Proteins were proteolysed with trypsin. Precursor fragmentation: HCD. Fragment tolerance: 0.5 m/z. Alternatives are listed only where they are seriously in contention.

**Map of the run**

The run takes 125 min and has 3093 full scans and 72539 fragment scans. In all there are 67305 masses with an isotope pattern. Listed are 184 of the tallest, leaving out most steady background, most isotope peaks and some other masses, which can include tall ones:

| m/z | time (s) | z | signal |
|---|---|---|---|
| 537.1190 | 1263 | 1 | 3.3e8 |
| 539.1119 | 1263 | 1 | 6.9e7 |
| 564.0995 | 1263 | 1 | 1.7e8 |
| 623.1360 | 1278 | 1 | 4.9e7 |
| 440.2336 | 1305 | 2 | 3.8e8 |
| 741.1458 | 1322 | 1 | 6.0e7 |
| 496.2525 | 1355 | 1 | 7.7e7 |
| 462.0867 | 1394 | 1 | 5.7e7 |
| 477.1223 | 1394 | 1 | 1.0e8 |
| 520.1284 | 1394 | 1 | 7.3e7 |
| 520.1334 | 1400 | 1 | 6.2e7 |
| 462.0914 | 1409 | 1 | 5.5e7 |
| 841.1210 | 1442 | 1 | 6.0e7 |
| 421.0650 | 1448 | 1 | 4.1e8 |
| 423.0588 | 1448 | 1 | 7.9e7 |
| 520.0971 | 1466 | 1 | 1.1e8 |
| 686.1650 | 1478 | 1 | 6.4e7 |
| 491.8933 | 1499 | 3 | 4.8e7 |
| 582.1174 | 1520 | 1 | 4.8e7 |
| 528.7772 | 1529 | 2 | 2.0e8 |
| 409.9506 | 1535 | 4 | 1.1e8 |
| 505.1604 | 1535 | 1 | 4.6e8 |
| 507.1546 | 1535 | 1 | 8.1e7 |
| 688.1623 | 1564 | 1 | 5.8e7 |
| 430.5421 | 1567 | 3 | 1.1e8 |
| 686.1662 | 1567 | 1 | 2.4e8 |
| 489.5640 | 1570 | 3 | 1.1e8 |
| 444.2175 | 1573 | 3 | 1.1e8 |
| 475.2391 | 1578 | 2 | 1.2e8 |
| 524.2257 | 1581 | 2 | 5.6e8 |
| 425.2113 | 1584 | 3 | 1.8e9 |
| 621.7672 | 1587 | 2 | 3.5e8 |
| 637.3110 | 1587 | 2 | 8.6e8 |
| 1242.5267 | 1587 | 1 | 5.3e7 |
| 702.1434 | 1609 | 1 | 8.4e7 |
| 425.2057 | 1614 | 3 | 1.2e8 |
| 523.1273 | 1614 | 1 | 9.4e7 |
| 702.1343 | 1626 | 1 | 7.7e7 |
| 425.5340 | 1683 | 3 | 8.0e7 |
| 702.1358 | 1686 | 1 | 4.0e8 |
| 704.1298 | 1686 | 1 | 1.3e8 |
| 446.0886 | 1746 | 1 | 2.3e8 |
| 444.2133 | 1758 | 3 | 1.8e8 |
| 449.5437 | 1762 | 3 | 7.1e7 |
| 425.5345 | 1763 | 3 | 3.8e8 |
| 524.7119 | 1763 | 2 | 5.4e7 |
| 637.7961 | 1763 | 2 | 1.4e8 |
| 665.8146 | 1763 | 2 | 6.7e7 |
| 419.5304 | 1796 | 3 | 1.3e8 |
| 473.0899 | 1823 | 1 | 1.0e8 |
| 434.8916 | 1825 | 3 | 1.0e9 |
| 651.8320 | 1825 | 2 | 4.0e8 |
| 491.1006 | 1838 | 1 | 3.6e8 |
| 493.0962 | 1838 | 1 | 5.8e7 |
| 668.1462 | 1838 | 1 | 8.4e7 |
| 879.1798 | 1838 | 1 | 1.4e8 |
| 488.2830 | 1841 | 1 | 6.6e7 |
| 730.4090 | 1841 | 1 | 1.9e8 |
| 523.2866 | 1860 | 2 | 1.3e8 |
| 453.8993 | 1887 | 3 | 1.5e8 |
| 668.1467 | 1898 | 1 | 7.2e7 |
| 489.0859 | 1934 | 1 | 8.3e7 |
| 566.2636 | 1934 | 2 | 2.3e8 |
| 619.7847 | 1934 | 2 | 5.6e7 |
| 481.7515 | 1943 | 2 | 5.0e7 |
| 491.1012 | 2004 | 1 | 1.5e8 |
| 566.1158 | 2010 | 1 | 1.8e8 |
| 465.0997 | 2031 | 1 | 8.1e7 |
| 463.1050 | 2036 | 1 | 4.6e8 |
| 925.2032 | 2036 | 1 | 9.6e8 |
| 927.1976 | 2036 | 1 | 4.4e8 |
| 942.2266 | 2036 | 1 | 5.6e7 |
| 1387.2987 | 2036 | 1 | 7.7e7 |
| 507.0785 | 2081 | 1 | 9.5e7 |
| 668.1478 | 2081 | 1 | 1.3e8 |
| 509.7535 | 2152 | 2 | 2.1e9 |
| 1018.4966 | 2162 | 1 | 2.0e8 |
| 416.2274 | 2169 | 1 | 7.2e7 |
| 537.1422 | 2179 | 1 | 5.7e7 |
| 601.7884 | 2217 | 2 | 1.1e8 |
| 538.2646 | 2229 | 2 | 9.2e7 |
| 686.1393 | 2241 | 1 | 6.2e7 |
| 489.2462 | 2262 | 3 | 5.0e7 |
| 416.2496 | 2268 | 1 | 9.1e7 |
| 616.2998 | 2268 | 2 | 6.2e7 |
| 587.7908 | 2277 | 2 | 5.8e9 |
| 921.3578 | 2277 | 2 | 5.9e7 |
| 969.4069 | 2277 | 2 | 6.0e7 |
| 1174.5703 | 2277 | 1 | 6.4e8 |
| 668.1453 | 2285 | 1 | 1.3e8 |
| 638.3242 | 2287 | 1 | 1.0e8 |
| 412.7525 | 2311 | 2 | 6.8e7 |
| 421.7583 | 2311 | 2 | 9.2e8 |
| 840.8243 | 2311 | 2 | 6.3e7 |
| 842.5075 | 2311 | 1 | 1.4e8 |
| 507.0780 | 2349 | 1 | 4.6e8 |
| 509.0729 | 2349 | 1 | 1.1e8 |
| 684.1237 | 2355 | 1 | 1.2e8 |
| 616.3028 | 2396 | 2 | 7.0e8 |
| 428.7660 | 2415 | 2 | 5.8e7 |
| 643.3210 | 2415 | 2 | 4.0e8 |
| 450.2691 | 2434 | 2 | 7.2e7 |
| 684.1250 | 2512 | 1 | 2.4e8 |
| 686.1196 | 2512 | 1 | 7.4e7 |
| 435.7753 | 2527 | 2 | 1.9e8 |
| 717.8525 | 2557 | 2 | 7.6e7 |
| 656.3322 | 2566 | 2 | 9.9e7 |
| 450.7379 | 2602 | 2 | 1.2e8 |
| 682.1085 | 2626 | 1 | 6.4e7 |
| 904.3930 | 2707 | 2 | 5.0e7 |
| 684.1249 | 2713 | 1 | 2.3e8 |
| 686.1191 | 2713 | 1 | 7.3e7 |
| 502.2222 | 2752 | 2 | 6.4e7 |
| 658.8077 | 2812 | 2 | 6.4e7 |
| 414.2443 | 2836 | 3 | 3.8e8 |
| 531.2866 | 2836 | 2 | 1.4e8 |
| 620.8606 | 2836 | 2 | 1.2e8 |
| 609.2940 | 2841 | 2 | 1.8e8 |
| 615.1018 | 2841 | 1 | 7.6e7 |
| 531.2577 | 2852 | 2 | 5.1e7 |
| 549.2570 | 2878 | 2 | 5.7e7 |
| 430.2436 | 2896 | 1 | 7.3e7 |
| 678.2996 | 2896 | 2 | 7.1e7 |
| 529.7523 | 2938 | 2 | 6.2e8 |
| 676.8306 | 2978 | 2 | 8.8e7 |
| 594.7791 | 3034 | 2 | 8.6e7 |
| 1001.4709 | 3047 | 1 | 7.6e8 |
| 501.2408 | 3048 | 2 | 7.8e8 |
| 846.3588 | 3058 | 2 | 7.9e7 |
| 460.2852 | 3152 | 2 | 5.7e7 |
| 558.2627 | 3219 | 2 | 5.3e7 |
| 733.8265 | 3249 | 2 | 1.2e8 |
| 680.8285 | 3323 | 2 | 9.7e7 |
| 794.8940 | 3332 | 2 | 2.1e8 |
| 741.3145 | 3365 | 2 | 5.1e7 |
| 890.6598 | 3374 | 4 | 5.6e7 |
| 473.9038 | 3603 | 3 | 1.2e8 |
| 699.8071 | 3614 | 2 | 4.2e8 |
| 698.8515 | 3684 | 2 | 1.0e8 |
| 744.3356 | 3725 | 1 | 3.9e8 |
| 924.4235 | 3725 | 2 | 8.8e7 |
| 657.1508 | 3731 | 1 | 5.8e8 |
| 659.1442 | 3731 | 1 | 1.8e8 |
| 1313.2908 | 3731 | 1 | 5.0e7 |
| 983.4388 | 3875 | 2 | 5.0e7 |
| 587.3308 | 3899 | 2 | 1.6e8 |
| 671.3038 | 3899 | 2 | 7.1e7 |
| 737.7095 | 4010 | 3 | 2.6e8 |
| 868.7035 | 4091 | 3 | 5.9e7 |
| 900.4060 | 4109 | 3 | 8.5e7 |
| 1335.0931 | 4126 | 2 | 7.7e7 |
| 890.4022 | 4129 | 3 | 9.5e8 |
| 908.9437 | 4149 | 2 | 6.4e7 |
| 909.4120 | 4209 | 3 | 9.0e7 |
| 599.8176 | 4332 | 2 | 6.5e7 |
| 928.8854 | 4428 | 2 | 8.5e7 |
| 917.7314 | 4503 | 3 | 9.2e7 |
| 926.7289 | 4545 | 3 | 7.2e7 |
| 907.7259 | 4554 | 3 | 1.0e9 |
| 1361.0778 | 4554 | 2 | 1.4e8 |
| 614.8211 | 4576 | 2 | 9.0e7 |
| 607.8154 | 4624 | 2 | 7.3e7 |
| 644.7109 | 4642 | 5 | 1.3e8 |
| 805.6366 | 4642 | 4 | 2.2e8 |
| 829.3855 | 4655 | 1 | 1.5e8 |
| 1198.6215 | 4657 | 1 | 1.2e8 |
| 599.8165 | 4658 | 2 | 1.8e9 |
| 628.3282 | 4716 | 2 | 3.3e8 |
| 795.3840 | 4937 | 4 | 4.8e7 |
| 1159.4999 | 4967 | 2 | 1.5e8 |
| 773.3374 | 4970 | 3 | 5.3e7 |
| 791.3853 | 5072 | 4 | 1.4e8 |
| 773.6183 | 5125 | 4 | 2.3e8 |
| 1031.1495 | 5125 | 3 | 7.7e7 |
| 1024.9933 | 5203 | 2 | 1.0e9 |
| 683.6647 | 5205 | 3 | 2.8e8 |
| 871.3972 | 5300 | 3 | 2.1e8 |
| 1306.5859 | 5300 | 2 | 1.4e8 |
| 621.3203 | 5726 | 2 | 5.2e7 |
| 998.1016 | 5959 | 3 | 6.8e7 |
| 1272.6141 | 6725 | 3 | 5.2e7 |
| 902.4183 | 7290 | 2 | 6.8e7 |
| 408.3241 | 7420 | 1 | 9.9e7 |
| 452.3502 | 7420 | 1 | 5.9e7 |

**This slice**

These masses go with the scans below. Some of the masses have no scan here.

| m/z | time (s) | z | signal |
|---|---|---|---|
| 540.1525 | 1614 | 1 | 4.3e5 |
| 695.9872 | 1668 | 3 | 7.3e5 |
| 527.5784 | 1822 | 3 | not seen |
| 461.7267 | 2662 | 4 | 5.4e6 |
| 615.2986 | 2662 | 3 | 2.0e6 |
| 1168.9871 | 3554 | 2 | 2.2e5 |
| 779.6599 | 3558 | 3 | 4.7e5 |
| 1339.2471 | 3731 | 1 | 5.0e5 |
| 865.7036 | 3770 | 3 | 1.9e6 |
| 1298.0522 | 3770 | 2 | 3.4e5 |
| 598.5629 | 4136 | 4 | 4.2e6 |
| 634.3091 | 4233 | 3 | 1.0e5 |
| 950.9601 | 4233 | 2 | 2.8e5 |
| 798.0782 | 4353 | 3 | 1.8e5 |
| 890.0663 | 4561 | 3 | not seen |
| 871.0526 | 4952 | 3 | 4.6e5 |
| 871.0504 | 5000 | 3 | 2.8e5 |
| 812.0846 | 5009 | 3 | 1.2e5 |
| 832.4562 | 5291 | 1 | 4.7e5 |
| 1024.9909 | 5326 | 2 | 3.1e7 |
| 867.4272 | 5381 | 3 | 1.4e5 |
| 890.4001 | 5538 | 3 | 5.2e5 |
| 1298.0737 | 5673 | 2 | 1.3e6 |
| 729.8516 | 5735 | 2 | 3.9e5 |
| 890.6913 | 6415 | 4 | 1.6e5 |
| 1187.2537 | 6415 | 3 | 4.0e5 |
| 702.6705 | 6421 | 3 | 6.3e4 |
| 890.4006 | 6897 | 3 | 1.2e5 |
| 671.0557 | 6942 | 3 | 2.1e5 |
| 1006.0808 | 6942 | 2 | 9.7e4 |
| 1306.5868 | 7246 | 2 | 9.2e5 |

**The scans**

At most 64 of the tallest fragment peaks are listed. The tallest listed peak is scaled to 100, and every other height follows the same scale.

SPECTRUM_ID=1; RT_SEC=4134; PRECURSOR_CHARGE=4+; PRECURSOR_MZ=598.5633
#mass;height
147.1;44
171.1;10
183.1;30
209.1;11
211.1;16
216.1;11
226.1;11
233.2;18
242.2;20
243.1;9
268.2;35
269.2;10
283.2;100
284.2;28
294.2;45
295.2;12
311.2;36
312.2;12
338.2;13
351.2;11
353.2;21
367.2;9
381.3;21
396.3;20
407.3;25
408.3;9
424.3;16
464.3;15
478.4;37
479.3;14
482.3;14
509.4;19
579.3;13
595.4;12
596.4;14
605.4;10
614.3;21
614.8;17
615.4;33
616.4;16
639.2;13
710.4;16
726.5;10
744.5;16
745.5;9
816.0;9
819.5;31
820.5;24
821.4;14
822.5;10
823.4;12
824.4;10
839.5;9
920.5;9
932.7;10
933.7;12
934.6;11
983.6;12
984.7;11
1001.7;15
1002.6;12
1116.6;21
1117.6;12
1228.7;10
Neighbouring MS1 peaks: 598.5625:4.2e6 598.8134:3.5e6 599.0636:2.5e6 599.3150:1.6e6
Explained peaks:
y1 +K 147.1
y2 +F 294.2
y3 +L 407.3
y4 +A 478.4
y5 +H 615.4
y6 +E 744.5
y8 +EQ 1001.7
y9 +D 1116.6
y16++ 920.5
b2 +YF 311.2
b3 +I 424.3
b7 819.5
b8 +L 932.7
a2 283.2
a3 396.3
y3 13C 408.3
y4 13C 479.3
y5 13C 616.4
y8 13C 1002.6
y9 13C 1117.6
Assignment: YFIKPLGLTNQDEQEHALFK (99%)

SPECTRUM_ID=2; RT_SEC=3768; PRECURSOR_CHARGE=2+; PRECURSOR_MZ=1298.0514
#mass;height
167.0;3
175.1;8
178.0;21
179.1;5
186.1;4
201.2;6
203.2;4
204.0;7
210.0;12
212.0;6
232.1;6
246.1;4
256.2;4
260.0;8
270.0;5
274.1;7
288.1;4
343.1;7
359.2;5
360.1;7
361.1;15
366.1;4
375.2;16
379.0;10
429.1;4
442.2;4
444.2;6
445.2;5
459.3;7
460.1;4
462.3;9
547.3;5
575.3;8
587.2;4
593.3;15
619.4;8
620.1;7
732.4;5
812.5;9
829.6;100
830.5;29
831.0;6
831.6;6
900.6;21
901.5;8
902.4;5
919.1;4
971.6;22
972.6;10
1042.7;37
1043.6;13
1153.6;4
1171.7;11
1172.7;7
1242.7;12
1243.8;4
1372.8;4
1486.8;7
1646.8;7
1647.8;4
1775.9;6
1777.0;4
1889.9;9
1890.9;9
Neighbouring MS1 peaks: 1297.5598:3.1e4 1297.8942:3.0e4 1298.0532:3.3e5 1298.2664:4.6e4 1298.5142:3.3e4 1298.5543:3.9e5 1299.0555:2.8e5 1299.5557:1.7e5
Explained peaks:
y1 +R 175.1
y2 +A 246.1
y4 +VN 459.3
y5 +C(+57.02) 619.4
y6 +L 732.4
y7 +P 829.6
y8 +A 900.6
y9 +A 971.6
y10 +A 1042.7
y11 +E 1171.7
y12 +A 1242.7
y14 +DE 1486.8
y15 +C(+57.02) 1646.8
y16 +E 1775.9
y17 +N 1889.9
b3 +MSC(+57.02) 379.0
b5 +VD 593.3
y4-NH3 442.2
y7-NH3 812.5
y11-H2O 1153.6
b2-H2O 201.2
b3-H2O 361.1
b5-H2O 575.3
y7 13C 830.5
y8 13C 901.5
y9 13C 972.6
y10 13C 1043.6
y11 13C 1172.7
y12 13C 1243.8
y15 13C 1647.8
y16 13C 1777.0
y17 13C 1890.9
Assignment: MSC(+57.02)VDINEC(+57.02)DEAEAAAPLC(+57.02)VNAR (99%)

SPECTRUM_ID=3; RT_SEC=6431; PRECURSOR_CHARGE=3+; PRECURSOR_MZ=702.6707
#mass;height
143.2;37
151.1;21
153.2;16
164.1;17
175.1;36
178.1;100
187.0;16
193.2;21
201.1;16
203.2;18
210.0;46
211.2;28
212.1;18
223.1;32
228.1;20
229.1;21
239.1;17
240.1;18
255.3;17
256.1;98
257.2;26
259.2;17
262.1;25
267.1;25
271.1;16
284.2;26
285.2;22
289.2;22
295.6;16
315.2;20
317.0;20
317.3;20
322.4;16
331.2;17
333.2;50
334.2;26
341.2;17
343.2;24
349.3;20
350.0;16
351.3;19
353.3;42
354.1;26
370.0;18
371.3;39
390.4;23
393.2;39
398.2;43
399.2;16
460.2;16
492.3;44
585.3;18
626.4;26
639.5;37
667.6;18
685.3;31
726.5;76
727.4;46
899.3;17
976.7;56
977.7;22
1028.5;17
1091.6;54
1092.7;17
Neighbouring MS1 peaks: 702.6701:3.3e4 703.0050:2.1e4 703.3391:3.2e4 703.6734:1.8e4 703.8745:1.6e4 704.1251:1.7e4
Explained peaks:
y1 +R 175.1
y3 +FA 393.2
y4 +V 492.3
y5 +F 639.5
y6 +S 726.5
y8 +SY 976.7
y9 +D 1091.6
b2 +(+57.02)-LL 284.2
b3 +N 398.2
b5 +LD 626.4
a1 143.2
a2 256.1
b3 13C 399.2
y6 13C 727.4
y8 13C 977.7
y9 13C 1092.7
Assignment: (+57.02)-LLNLDGTC(+57.02)ADSYSFVFAR (70%)

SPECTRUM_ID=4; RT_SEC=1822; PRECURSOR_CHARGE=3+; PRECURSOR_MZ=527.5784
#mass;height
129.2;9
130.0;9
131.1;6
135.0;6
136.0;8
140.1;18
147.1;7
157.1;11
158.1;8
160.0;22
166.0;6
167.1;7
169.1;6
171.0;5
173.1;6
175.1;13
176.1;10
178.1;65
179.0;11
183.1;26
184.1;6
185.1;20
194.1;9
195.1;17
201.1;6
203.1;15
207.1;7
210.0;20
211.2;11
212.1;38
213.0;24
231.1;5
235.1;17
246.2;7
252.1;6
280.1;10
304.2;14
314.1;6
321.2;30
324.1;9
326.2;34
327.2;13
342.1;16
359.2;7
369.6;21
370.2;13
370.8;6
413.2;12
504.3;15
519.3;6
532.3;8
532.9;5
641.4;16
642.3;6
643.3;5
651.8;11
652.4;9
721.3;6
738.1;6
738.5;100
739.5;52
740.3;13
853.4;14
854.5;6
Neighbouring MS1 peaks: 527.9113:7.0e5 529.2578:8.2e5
Explained peaks:
y1 +R 175.1
y2 +E 304.2
y4 +AE 504.3
y5 +H 641.4
y5++ 321.2
y6 +P 738.5
y7 +D 853.4
y9++ +PL 532.3
b2 +ET 231.1
y6-NH3 721.3
b3-H2O 342.1
a2 203.1
b4-H2O or b8-H2O++ 413.2
y5 13C 642.3
y6 13C 739.5
y7 13C 854.5
Assignment: ETEASPLDPHAEER (99%)

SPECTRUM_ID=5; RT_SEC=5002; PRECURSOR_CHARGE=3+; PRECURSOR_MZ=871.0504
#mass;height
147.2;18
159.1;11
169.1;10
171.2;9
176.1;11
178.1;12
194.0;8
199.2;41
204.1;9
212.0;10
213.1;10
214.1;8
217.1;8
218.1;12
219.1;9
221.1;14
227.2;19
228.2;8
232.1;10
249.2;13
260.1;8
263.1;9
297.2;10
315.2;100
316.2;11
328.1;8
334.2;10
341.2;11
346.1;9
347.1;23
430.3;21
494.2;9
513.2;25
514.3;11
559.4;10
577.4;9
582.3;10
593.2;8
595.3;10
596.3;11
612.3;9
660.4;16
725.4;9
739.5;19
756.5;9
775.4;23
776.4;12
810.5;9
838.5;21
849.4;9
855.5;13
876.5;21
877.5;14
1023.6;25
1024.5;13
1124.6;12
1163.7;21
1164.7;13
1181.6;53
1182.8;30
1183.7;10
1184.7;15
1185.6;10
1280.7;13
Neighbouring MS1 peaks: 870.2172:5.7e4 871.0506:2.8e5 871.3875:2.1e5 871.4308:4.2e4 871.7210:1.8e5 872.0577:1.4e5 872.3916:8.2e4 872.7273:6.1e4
Explained peaks: none made
Assignment: unknown

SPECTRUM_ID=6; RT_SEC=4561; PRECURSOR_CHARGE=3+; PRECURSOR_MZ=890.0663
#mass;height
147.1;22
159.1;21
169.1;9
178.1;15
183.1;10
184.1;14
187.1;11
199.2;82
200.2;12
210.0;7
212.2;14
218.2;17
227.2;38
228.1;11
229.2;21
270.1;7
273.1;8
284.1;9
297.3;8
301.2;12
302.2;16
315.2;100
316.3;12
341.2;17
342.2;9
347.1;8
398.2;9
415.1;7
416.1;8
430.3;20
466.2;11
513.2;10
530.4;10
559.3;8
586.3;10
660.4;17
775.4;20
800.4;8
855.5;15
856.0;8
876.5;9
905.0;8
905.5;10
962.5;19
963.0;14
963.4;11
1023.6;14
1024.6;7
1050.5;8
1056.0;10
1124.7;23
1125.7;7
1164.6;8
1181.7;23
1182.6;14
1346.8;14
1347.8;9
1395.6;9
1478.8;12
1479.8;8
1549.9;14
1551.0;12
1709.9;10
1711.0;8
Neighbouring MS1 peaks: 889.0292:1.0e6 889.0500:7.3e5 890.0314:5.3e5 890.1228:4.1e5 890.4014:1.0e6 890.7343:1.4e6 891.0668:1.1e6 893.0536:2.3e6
Explained peaks:
y1 +K 147.1
y3 +YR 466.2
y9 1164.6
b2 +GE 187.1
b3 +P 284.1
y8-NH3 1050.5
b2-H2O 169.1
b15-H2O++ 856.0
a2 159.1
a7 775.4
Assignment: GEPEMC(+57.02)VAALC(+57.02)ERPQGC(+57.02)QQYRK picked at isotope +1 (45%)

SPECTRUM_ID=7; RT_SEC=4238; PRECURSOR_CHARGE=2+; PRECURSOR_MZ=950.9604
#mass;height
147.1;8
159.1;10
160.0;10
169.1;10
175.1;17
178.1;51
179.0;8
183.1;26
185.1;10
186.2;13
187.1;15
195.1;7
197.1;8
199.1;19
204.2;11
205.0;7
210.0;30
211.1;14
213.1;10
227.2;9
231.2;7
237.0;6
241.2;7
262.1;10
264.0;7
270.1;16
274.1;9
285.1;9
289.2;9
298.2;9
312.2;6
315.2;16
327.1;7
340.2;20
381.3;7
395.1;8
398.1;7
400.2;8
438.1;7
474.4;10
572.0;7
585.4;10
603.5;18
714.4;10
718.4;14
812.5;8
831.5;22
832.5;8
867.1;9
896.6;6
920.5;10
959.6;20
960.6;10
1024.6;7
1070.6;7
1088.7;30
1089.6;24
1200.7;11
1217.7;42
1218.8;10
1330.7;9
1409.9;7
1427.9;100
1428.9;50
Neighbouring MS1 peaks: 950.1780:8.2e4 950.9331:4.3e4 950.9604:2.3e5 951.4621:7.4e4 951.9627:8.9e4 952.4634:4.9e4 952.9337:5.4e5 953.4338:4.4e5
Explained peaks:
y5 603.5
y6 +D 718.4
y7 +L 831.5
y8 +Q 959.6
y9 +E 1088.7
y10 +E 1217.7
y11 +L 1330.7
y12 +P 1427.9
y12++ 714.4
b2 +GT 159.1
b10 1070.6
y5-H2O 585.4
y10-NH3 1200.7
y12-H2O 1409.9
b3-H2O 270.1
b4-H2O 327.1
b5 or y4 474.4
y7 13C 832.5
y8 13C 960.6
y9 13C 1089.6
y10 13C 1218.8
y12 13C 1428.9
Assignment: GTEGEPLEEQLDESLVR (99%)

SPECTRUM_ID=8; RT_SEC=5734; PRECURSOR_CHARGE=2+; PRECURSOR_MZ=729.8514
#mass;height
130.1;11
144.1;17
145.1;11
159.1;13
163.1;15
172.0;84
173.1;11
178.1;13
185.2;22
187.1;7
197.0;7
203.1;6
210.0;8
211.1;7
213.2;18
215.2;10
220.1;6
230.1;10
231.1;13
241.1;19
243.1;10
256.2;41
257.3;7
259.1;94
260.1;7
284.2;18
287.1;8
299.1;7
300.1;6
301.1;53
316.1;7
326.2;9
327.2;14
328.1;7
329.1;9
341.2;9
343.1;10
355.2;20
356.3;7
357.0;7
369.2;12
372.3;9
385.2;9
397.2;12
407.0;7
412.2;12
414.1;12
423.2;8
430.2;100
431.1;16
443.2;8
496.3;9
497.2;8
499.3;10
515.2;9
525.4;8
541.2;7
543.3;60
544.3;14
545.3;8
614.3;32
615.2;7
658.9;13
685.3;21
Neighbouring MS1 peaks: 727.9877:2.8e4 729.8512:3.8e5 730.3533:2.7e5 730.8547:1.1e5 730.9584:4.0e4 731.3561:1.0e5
Explained peaks: none made
Assignment: unknown

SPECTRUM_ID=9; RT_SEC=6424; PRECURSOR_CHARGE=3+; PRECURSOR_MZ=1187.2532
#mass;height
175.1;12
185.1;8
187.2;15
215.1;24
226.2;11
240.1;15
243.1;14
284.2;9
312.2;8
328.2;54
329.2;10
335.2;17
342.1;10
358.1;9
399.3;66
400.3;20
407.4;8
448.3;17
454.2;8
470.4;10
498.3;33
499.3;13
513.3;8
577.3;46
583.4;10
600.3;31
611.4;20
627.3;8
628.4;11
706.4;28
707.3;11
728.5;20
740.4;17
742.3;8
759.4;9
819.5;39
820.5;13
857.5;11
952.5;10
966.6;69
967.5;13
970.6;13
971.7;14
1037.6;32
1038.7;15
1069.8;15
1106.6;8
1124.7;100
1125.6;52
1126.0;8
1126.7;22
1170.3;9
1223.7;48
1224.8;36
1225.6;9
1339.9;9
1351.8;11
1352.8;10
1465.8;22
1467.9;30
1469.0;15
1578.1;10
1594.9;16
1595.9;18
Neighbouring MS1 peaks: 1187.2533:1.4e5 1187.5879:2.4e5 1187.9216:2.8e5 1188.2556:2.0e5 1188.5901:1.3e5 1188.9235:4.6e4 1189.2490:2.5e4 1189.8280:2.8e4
Explained peaks:
y1 +R 175.1
y2 +C(+57.02) 335.2
y3 +I 448.3
y4 +E 577.3
y5 +E 706.4
y6 +L 819.5
y7 +F 966.6
y8 +A 1037.6
y9 +S 1124.7
y10 +V 1223.7
y11 +Q 1351.8
y12 +N 1465.8
y13 +E 1594.9
b2 +DV 215.1
b3 +L 328.2
b4 +A 399.3
b5 +V 498.3
b6 +I 611.4
b7 +E 740.4
b13 1339.9
b14 +Q 1467.9
a2 187.2
a5 470.4
a6 583.4
y9-H2O or b11-NH3 1106.6
b4 13C 400.3
b5 13C 499.3
y5 13C 707.3
y6 13C 820.5
y7 13C 967.5
y8 13C 1038.7
y9 13C 1125.6
y10 13C 1224.8
y11 13C 1352.8
b14 13C 1469.0
y13 13C 1595.9
Assignment: DVLAVIEKPTGSEQPAGC(+57.02)LENQVSAFLEEIC(+57.02)R (99%)

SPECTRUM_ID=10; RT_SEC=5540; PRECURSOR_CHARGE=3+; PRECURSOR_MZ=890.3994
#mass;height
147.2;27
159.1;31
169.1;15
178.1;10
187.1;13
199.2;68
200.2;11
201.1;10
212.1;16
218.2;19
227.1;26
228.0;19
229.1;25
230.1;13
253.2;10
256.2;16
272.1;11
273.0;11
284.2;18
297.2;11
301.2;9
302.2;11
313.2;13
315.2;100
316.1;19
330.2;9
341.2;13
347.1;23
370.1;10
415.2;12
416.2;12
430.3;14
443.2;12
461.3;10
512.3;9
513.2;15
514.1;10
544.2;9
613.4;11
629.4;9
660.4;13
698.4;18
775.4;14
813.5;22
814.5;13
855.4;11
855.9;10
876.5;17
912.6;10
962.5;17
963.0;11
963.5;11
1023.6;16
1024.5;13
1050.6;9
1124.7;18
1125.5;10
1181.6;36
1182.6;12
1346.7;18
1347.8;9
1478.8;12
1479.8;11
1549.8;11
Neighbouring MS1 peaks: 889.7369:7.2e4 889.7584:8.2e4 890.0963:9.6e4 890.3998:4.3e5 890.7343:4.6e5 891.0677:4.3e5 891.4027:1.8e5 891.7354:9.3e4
Explained peaks:
y1 +K 147.2
y2 +A 218.2
y3 +P 315.2
y4 +D 430.3
y6 +TE 660.4
y7 +D 775.4
y8 +T 876.5
y9 +F 1023.6
y10 +T 1124.7
y11 +G 1181.6
b2 +(+57.02)-LL 284.2
b4 +NN 512.3
b5 +W 698.4
b6 +D 813.5
b7 +V 912.6
a2 256.2
imm(W) 159.1
b6 13C 814.5
y9 13C 1024.5
y11 13C 1182.6
Assignment: (+57.02)-LLNNWDVC(+57.02)ADMVGTFTDTEDPAK (70%)

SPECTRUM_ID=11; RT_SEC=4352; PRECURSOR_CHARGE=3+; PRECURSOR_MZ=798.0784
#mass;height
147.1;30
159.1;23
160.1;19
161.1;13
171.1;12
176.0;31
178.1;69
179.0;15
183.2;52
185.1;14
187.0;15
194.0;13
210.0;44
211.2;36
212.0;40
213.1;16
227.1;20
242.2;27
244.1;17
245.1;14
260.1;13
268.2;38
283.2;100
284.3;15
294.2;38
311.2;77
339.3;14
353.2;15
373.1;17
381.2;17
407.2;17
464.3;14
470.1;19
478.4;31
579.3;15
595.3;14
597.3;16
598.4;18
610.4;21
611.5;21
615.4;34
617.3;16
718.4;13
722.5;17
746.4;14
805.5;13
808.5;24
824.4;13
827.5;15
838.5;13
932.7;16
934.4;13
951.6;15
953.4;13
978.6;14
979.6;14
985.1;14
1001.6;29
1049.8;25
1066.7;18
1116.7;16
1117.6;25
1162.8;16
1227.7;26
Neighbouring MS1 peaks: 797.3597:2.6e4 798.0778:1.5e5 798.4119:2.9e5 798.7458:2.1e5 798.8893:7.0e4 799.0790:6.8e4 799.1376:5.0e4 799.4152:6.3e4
Compared with scan 1, this peptide measures about 0.99 Da heavier. Shared peaks include that scan's b8, y1, y2, y3, y4, y5, y8 and y9.
Explained peaks:
y1 +K 147.1
y2 +F 294.2
y3 +L 407.2
y4 +A 478.4
y5 +H 615.4
y8 +EQE 1001.6
y9 +D 1116.7
b2 +YF 311.2
b8 932.7
y5-NH3 598.4
a2 283.2
Assignment: YFIKPLGLTN(+0.98)QDEQEHALFK (60%); or YFIKPLGLTNQ(+0.98)DEQEHALFK (25%); or YFIKPLGLTNQDEQ(+0.98)EHALFK (5%)
Localization is not certain.

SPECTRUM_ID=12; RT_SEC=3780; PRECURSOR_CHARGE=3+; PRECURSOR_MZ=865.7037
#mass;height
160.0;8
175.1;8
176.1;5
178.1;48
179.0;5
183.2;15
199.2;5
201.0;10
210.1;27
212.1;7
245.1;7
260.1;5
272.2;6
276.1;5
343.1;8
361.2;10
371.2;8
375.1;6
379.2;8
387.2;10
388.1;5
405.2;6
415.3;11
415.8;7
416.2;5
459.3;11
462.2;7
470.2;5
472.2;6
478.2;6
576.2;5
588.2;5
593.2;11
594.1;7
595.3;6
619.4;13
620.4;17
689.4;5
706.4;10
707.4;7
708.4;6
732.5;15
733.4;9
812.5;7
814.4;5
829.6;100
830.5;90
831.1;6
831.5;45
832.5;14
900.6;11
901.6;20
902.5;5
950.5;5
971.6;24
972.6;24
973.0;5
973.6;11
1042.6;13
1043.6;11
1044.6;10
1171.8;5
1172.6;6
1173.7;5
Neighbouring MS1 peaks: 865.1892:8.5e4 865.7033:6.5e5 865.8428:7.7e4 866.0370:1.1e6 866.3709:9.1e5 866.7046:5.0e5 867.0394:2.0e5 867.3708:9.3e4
Same neutral mass as scan 2, in a different charge state and at about the same time. Shared peaks include scan 2's y4, y5, y6, y7, y8, y9, y10 and y11.
Explained peaks:
y1 +R 175.1
y4 +VNA 459.3
y5 +C(+57.02) 619.4
y6 +L 732.5
y7 +P 829.6
y7++ 415.3
y8 +A 900.6
y9 +A 971.6
y10 +A 1042.6
y11 +E 1171.8
b3 +MSC(+57.02) 379.2
b4 +V 478.2
b5 +D 593.2
b6 +I 706.4
y7-NH3 812.5
b3-H2O 361.2
y6 13C 733.4
Assignment: MSC(+57.02)VDINEC(+57.02)DEAEAAAPLC(+57.02)VNAR (99%)

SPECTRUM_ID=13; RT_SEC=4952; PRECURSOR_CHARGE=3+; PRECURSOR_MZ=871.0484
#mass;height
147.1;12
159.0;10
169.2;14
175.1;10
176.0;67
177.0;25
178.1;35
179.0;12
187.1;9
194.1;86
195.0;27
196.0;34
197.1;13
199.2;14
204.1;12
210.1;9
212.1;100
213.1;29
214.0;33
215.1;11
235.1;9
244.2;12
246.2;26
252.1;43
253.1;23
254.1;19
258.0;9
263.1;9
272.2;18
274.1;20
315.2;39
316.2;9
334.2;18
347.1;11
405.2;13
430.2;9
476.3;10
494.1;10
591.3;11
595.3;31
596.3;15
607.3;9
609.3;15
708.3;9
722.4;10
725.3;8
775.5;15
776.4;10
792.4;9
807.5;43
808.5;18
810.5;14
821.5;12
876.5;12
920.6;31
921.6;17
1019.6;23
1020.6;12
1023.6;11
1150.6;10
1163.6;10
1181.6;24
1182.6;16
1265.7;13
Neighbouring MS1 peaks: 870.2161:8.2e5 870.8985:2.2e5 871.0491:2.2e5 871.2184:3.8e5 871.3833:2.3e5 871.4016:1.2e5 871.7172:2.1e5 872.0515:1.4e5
Explained peaks:
y1 +K 147.1
y3 +PA 315.2
y4 +D 430.2
y7 +DTE 775.5
y8 +T 876.5
y9 +F 1023.6
y11 +GT 1181.6
y11++ 591.3
y15++ 807.5
b5-NH3 607.3
b6-NH3 722.4
b7-NH3 821.5
a2 199.2
imm(W) 159.0
y7 13C 776.4
y11 13C 1182.6
Assignment: LLN(-17.03)NWDVC(+57.02)ADM(+15.99)VGTFTDTEDPAK (15%); or LLNN(-17.03)WDVC(+57.02)ADM(+15.99)VGTFTDTEDPAK (15%)
Localization is not certain.

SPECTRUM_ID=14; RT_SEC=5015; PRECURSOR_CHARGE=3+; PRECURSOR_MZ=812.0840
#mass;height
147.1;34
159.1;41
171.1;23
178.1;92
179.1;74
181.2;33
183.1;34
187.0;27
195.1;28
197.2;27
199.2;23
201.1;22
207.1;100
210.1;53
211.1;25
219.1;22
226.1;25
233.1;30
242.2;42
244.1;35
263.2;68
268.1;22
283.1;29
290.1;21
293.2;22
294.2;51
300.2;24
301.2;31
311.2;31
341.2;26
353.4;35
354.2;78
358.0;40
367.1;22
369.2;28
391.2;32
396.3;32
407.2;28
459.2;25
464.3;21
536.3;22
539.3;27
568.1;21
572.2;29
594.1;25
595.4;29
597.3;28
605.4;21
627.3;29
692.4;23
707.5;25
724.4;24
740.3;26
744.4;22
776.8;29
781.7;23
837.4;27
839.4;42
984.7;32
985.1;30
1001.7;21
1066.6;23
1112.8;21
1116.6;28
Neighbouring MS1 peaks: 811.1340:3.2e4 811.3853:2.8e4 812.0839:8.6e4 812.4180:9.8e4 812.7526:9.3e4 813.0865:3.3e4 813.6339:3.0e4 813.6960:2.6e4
Against scan 1, the neutral mass is about 43.01 Da heavier. Shared peaks include scan 1's y1, y2, y3, y6, y8 and y9. Shifted by that mass: scan 1's b2 to 354.2.
Explained peaks:
y1 +K 147.1
y2 +F 294.2
y3 +L 407.2
y6 +EHA 744.4
y8 +EQ 1001.7
y9 +D 1116.6
y17++ 984.7
b1 +(+43.01)-Y 207.1
b2 +F 354.2
b4 +IK 595.4
b5 +P 692.4
b9++ 539.3
y5-H2O 597.3
Assignment: (+43.01)-YFIKPLGLTNQDEQEHALFK (90%)

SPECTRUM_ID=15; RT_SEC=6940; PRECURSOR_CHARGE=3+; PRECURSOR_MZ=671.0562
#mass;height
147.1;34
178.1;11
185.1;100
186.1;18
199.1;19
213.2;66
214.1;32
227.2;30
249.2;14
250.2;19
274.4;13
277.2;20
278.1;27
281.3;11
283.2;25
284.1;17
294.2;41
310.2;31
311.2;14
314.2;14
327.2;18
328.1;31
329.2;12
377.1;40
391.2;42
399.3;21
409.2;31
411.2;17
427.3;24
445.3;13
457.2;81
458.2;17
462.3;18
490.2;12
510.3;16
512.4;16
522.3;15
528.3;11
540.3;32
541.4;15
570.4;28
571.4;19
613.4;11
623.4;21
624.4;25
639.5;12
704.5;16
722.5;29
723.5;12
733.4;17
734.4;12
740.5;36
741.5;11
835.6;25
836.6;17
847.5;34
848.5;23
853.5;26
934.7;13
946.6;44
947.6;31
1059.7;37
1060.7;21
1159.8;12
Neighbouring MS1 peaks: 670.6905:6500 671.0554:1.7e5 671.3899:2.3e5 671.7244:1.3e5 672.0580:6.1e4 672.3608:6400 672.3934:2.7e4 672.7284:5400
Explained peaks:
y1 +K 147.1
y2 +F 294.2
y3 +Y 457.2
y4 +I 570.4
y5 +Y 733.4
y6 +N 847.5
y7 +V 946.6
y8 +L 1059.7
b2 +VL 213.2
b3 +T 314.2
b4 +P 411.2
b5 +E 540.3
b7 +TV 740.5
b8 +L 853.5
b8++ 427.3
b5-H2O 522.3
b6-H2O 623.4
b7-H2O 722.5
a2 185.1
a5 512.4
a6 613.4
y3 13C 458.2
b5 13C 541.4
b7-H2O 13C 723.5
b7 13C 741.5
y6 13C 848.5
y7 13C 947.6
y8 13C 1060.7
Assignment: VLTPETVLVLVNYIYFK (99%)

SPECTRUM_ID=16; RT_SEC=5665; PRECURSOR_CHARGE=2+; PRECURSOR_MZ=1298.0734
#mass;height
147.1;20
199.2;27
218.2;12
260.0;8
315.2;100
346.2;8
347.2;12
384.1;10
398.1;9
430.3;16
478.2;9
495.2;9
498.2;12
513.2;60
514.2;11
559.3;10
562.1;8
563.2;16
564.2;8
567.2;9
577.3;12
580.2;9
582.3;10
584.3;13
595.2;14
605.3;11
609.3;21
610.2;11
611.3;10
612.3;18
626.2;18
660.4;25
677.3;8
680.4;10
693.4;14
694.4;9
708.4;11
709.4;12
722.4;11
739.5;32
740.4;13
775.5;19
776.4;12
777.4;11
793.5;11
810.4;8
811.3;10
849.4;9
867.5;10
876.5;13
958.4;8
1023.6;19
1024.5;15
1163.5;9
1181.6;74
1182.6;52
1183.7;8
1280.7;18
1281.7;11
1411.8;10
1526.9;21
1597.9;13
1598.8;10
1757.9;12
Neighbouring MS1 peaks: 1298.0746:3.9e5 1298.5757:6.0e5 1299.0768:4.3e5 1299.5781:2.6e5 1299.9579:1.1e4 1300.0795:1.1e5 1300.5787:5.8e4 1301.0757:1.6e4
Explained peaks:
y1 +K 147.1
y2 +A 218.2
y3 +P 315.2
y4 +D 430.3
y5 +E 559.3
y6 +T 660.4
y7 +D 775.5
y8 +T 876.5
y9 +F 1023.6
y11 +GT 1181.6
y12 +V 1280.7
y13 +M 1411.8
y14 +D 1526.9
y15 +A 1597.9
y16 +C(+57.02) 1757.9
b6 739.5
b6-NH3 722.4
a2 199.2
a7 810.4
b6 13C 740.4
y7 13C 776.4
y9 13C 1024.5
y11 13C 1182.6
y12 13C 1281.7
y15 13C 1598.8
Assignment: LLN(-17.03)NWDVC(+57.02)ADMVGTFTDTEDPAK (35%); or LLNN(-17.03)WDVC(+57.02)ADMVGTFTDTEDPAK (35%)
Localization is not certain.

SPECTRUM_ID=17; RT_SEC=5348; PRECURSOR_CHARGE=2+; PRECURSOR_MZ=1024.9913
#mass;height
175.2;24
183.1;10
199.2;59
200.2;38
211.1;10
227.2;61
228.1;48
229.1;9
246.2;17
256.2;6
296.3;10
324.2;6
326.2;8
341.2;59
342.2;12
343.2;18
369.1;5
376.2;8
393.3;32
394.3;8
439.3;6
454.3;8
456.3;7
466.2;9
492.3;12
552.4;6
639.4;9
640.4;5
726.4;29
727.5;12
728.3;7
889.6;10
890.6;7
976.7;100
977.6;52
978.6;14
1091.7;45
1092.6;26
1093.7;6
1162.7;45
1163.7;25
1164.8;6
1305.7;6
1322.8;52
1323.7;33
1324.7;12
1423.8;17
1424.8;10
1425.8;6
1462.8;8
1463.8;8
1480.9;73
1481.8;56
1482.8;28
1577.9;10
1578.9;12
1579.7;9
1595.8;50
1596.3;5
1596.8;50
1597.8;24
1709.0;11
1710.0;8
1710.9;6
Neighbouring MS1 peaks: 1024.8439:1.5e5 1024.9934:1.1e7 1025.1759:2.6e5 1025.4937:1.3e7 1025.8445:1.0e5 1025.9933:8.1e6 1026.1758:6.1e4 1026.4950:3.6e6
Explained peaks:
y1 +R 175.2
y2 +A 246.2
y3 +F 393.3
y4 +V 492.3
y5 +F 639.4
y6 +S 726.4
y7 +Y 889.6
y8 +S 976.7
y9 +D 1091.7
y10 +A 1162.7
y11 +C(+57.02) 1322.8
y12 +T 1423.8
y13 +G 1480.9
y14 +D 1595.8
y15 +L 1709.0
b2 +LL 227.2
b3 +N 341.2
b4 +L 454.3
y3-NH3 376.2
y13-H2O 1462.8
y13-NH3 1463.8
y14-H2O 1577.9
y14-NH3 1578.9
b3-NH3 324.2
b5-NH3 552.4
a2 199.2
y3 13C 394.3
y7 13C 890.6
y8 13C 977.6
y9 13C 1092.6
y10 13C 1163.7
y12 13C 1424.8
y13 13C 1481.8
y14-NH3 13C 1579.7
y15 13C 1710.0
Assignment: LLNLDGTC(+57.02)ADSYSFVFAR (99%)

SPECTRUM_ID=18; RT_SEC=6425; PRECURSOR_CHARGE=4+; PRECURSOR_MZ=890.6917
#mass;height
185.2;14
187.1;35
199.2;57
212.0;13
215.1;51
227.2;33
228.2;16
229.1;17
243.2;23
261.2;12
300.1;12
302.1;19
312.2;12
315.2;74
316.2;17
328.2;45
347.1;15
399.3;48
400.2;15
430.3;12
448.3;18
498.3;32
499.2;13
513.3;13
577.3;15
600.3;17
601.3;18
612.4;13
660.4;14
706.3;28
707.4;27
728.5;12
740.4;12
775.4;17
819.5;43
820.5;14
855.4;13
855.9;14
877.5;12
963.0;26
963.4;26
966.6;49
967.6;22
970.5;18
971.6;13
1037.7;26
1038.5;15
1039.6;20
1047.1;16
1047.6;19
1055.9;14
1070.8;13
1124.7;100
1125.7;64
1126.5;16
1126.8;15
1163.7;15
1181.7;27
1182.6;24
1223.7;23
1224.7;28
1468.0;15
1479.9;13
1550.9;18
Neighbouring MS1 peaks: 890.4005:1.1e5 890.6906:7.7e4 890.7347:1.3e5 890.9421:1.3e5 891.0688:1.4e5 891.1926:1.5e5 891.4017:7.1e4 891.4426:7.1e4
Same neutral mass as scan 9, in a different charge state and at about the same time. The peaks in common include scan 9's y3, y4, y5, y6, y7, y8, y9 and y10.
Explained peaks:
y3 +IC(+57.02)R 448.3
y4 +E 577.3
y5 +E 706.3
y6 +L 819.5
y7 +F 966.6
y8 +A 1037.7
y9 +S 1124.7
y10 +V 1223.7
y10++ 612.4
y16++ 963.0
y18++ +PA 1047.1
b2 +DV 215.1
b3 +L 328.2
b4 +A 399.3
b5 +V 498.3
b7 +IE 740.4
b14 1468.0
y3-H2O 430.3
a2 187.1
a3 300.1
b4 13C 400.2
b5 13C 499.2
y6 13C 820.5
y7 13C 967.6
y8 13C 1038.5
y9 13C 1125.7
Assignment: DVLAVIEKPTGSEQPAGC(+57.02)LENQVSAFLEEIC(+57.02)R (99%)

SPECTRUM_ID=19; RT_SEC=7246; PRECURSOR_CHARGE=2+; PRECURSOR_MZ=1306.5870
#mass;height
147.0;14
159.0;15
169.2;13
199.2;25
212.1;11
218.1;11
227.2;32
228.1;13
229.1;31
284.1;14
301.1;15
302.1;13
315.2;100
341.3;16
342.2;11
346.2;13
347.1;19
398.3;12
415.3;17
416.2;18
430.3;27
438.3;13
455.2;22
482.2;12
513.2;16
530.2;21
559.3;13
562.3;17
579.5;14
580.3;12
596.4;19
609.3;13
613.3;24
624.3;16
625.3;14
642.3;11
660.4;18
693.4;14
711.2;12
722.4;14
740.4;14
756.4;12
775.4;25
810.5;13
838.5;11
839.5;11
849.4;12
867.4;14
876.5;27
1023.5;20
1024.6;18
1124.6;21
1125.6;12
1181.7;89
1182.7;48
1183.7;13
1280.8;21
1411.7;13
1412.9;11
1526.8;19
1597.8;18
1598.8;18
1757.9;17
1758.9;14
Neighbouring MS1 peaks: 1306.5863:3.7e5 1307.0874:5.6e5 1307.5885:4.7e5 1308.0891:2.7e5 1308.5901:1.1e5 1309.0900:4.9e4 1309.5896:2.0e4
Explained peaks:
y1 +K 147.0
y2 +A 218.1
y3 +P 315.2
y4 +D 430.3
y5 +E 559.3
y6 +T 660.4
y7 +D 775.4
y8 +T 876.5
y9 +F 1023.5
y10 +T 1124.6
y11 +G 1181.7
y13 +MV 1411.7
y14 +D 1526.8
y15 +A 1597.8
y16 +C(+57.02) 1757.9
b2 +LL 227.2
b3 +N 341.3
b4 +N 455.2
b6 +WD 756.4
y6-H2O 642.3
b4-NH3 438.3
b5-NH3 624.3
b7-NH3 838.5
a2 199.2
a5 613.3
imm(W) 159.0
y10 13C 1125.6
y11 13C 1182.7
y13 13C 1412.9
y15 13C 1598.8
y16 13C 1758.9
Assignment: LLNNWDVC(+57.02)ADMVGTFTDTEDPAK (99%)

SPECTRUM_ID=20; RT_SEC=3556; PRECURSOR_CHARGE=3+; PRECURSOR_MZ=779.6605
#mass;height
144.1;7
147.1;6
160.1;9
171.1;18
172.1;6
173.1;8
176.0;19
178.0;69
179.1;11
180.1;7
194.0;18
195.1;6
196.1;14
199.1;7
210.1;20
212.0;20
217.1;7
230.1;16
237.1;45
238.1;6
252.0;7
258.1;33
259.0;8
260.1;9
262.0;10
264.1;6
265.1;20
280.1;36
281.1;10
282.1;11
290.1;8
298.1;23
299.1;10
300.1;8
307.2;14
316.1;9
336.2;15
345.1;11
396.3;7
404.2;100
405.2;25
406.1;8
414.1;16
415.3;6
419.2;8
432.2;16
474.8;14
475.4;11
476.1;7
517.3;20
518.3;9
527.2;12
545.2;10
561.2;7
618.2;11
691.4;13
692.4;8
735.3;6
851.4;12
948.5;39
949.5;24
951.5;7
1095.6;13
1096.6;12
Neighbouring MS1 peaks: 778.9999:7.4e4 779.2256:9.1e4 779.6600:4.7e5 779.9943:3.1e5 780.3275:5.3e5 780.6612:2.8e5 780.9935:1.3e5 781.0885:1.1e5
Explained peaks:
y1 +K 147.1
y2 +C(+57.02) 307.2
y3 +P 404.2
y4 +I 517.3
y6 +SS 691.4
y7 +C(+57.02) 851.4
y8 +P 948.5
y8++ 474.8
y9 +F 1095.6
b2 +TY 265.1
b3 +A 336.2
y2-NH3 290.1
a2 237.1
y3 13C 405.2
y4 13C 518.3
y8 13C 949.5
Assignment: TYAAGC(+57.02)EEC(+57.02)TVFPC(+57.02)SSIPC(+57.02)K (99%)

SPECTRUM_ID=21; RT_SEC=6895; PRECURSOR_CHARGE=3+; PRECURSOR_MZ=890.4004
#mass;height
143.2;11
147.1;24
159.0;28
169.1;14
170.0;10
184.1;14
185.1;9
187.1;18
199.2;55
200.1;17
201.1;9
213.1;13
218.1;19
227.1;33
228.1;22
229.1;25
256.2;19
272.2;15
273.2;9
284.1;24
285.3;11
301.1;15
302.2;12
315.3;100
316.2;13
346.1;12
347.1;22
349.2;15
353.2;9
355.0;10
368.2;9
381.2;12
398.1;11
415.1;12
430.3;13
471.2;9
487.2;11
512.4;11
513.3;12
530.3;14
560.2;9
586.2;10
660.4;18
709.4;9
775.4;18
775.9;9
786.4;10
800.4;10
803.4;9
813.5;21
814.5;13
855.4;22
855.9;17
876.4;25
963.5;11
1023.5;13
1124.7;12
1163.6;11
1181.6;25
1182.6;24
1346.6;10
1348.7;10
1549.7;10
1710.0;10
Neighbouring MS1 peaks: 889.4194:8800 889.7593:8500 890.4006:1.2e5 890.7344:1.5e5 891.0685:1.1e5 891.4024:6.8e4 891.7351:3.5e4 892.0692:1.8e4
Relative to scan 19, this peptide measures about 57.02 Da heavier. Shared peaks include scan 19's y3, y4, y6, y7, y8, y9, y10 and y11. Shifted by that mass: that scan's b2 to 284.1, b6 to 813.5.
Explained peaks:
y1 +K 147.1
y2 +A 218.1
y3 +P 315.3
y4 +D 430.3
y6 +TE 660.4
y7 +D 775.4
y8 +T 876.4
y9 +F 1023.5
y10 +T 1124.7
y11 +G 1181.6
b2 +(+57.02)-LL 284.1
b6 813.5
y11-H2O 1163.6
b3-NH3 381.2
a2 256.2
b4 or y9++ 512.4
imm(W) 159.0
b6 13C 814.5
Assignment: (+57.02)-LLNNWDVC(+57.02)ADMVGTFTDTEDPAK (70%)

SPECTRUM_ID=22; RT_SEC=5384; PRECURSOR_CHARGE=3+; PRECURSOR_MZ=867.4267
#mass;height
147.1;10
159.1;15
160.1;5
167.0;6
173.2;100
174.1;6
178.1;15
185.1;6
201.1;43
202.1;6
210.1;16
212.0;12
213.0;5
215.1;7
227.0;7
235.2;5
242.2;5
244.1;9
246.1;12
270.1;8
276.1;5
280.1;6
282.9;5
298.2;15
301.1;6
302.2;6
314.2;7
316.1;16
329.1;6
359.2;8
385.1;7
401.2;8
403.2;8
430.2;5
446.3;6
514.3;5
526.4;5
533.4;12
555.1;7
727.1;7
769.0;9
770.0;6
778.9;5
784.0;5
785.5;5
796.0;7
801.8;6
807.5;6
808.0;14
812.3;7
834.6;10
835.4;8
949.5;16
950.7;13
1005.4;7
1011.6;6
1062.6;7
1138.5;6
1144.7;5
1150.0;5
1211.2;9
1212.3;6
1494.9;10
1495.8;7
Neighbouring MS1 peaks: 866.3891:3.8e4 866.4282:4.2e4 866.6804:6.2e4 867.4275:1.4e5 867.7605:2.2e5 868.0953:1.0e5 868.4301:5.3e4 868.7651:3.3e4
Explained peaks:
y1 +K 147.1
y2 +V 246.1
y3 +L 359.2
y4 +S 446.3
y5 +S 533.4
y7 +WD 834.6
y8 +D 949.5
y9 +L 1062.6
b2 +SI 201.1
b3 +L 314.2
b4 +S 401.2
a2 173.2
imm(W) 159.1
Assignment: SILSDISFDKTDESLDWDSSLVK (99%)

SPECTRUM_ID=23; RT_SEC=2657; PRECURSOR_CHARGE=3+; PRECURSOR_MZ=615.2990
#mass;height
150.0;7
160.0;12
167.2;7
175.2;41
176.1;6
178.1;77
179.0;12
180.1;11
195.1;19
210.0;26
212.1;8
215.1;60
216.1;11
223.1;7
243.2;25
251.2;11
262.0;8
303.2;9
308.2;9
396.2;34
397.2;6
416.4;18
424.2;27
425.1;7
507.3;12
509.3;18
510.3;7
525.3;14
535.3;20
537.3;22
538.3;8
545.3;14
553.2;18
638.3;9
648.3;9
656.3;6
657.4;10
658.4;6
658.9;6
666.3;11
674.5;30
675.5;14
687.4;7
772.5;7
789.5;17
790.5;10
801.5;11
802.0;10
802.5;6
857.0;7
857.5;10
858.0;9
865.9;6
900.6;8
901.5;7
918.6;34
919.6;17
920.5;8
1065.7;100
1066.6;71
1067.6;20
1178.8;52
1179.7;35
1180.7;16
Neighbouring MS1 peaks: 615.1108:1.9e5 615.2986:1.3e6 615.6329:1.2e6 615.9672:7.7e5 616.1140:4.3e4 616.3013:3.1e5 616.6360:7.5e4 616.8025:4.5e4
Explained peaks:
y1 +R 175.2
y2 +K 303.2
y3 +I 416.4
y4 +E 545.3
y5 +E 674.5
y6 +D 789.5
y7 +E 918.6
y8 +F 1065.7
y9 +L 1178.8
y14++ 801.5
y15++ +E 865.9
b2 +IE 243.2
b7 666.3
y5-H2O 656.3
y5-NH3 657.4
y6-NH3 772.5
y7-H2O 900.6
y15-H2O++ 857.0
b7-H2O 648.3
a2 215.1
a7 638.3
y5 13C 675.5
y6 13C 790.5
y7 13C 919.6
y8 13C 1066.6
y9 13C 1179.7
Assignment: IEGGDGHLFEDEEIKR (99%)

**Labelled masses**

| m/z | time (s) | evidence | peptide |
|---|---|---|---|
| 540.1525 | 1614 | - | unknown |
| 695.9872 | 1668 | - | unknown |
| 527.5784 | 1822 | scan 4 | ETEASPLDPHAEER |
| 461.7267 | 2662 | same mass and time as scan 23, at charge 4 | IEGGDGHLFEDEEIKR |
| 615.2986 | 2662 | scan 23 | IEGGDGHLFEDEEIKR |
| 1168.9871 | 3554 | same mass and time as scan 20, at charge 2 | TYAAGC(+57.02)EEC(+57.02)TVFPC(+57.02)SSIPC(+57.02)K |
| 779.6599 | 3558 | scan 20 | TYAAGC(+57.02)EEC(+57.02)TVFPC(+57.02)SSIPC(+57.02)K |
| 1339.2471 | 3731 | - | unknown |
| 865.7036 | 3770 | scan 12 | MSC(+57.02)VDINEC(+57.02)DEAEAAAPLC(+57.02)VNAR |
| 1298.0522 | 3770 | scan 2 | MSC(+57.02)VDINEC(+57.02)DEAEAAAPLC(+57.02)VNAR |
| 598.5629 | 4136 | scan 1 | YFIKPLGLTNQDEQEHALFK |
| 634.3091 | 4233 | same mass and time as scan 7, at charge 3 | GTEGEPLEEQLDESLVR |
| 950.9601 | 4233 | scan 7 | GTEGEPLEEQLDESLVR |
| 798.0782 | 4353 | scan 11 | YFIKPLGLTN(+0.98)QDEQEHALFK (site uncertain) |
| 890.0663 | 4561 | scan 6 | GEPEMC(+57.02)VAALC(+57.02)ERPQGC(+57.02)QQYRK picked at isotope +1 (only a guess) |
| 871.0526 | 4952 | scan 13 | LLN(-17.03)NWDVC(+57.02)ADM(+15.99)VGTFTDTEDPAK (only a guess) |
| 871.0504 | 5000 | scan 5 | unknown |
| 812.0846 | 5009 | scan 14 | (+43.01)-YFIKPLGLTNQDEQEHALFK |
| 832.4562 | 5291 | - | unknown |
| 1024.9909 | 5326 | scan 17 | LLNLDGTC(+57.02)ADSYSFVFAR |
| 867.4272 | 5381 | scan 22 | SILSDISFDKTDESLDWDSSLVK |
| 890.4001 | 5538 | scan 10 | (+57.02)-LLNNWDVC(+57.02)ADMVGTFTDTEDPAK (uncertain) |
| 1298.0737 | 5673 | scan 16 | LLN(-17.03)NWDVC(+57.02)ADMVGTFTDTEDPAK (only a guess) |
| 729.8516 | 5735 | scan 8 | unknown |
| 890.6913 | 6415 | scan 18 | DVLAVIEKPTGSEQPAGC(+57.02)LENQVSAFLEEIC(+57.02)R |
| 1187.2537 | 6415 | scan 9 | DVLAVIEKPTGSEQPAGC(+57.02)LENQVSAFLEEIC(+57.02)R |
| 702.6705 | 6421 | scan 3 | (+57.02)-LLNLDGTC(+57.02)ADSYSFVFAR (uncertain) |
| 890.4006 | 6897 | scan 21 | (+57.02)-LLNNWDVC(+57.02)ADMVGTFTDTEDPAK (uncertain) |
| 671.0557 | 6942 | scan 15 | VLTPETVLVLVNYIYFK |
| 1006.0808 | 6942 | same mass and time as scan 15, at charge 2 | VLTPETVLVLVNYIYFK |
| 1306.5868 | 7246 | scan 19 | LLNNWDVC(+57.02)ADMVGTFTDTEDPAK |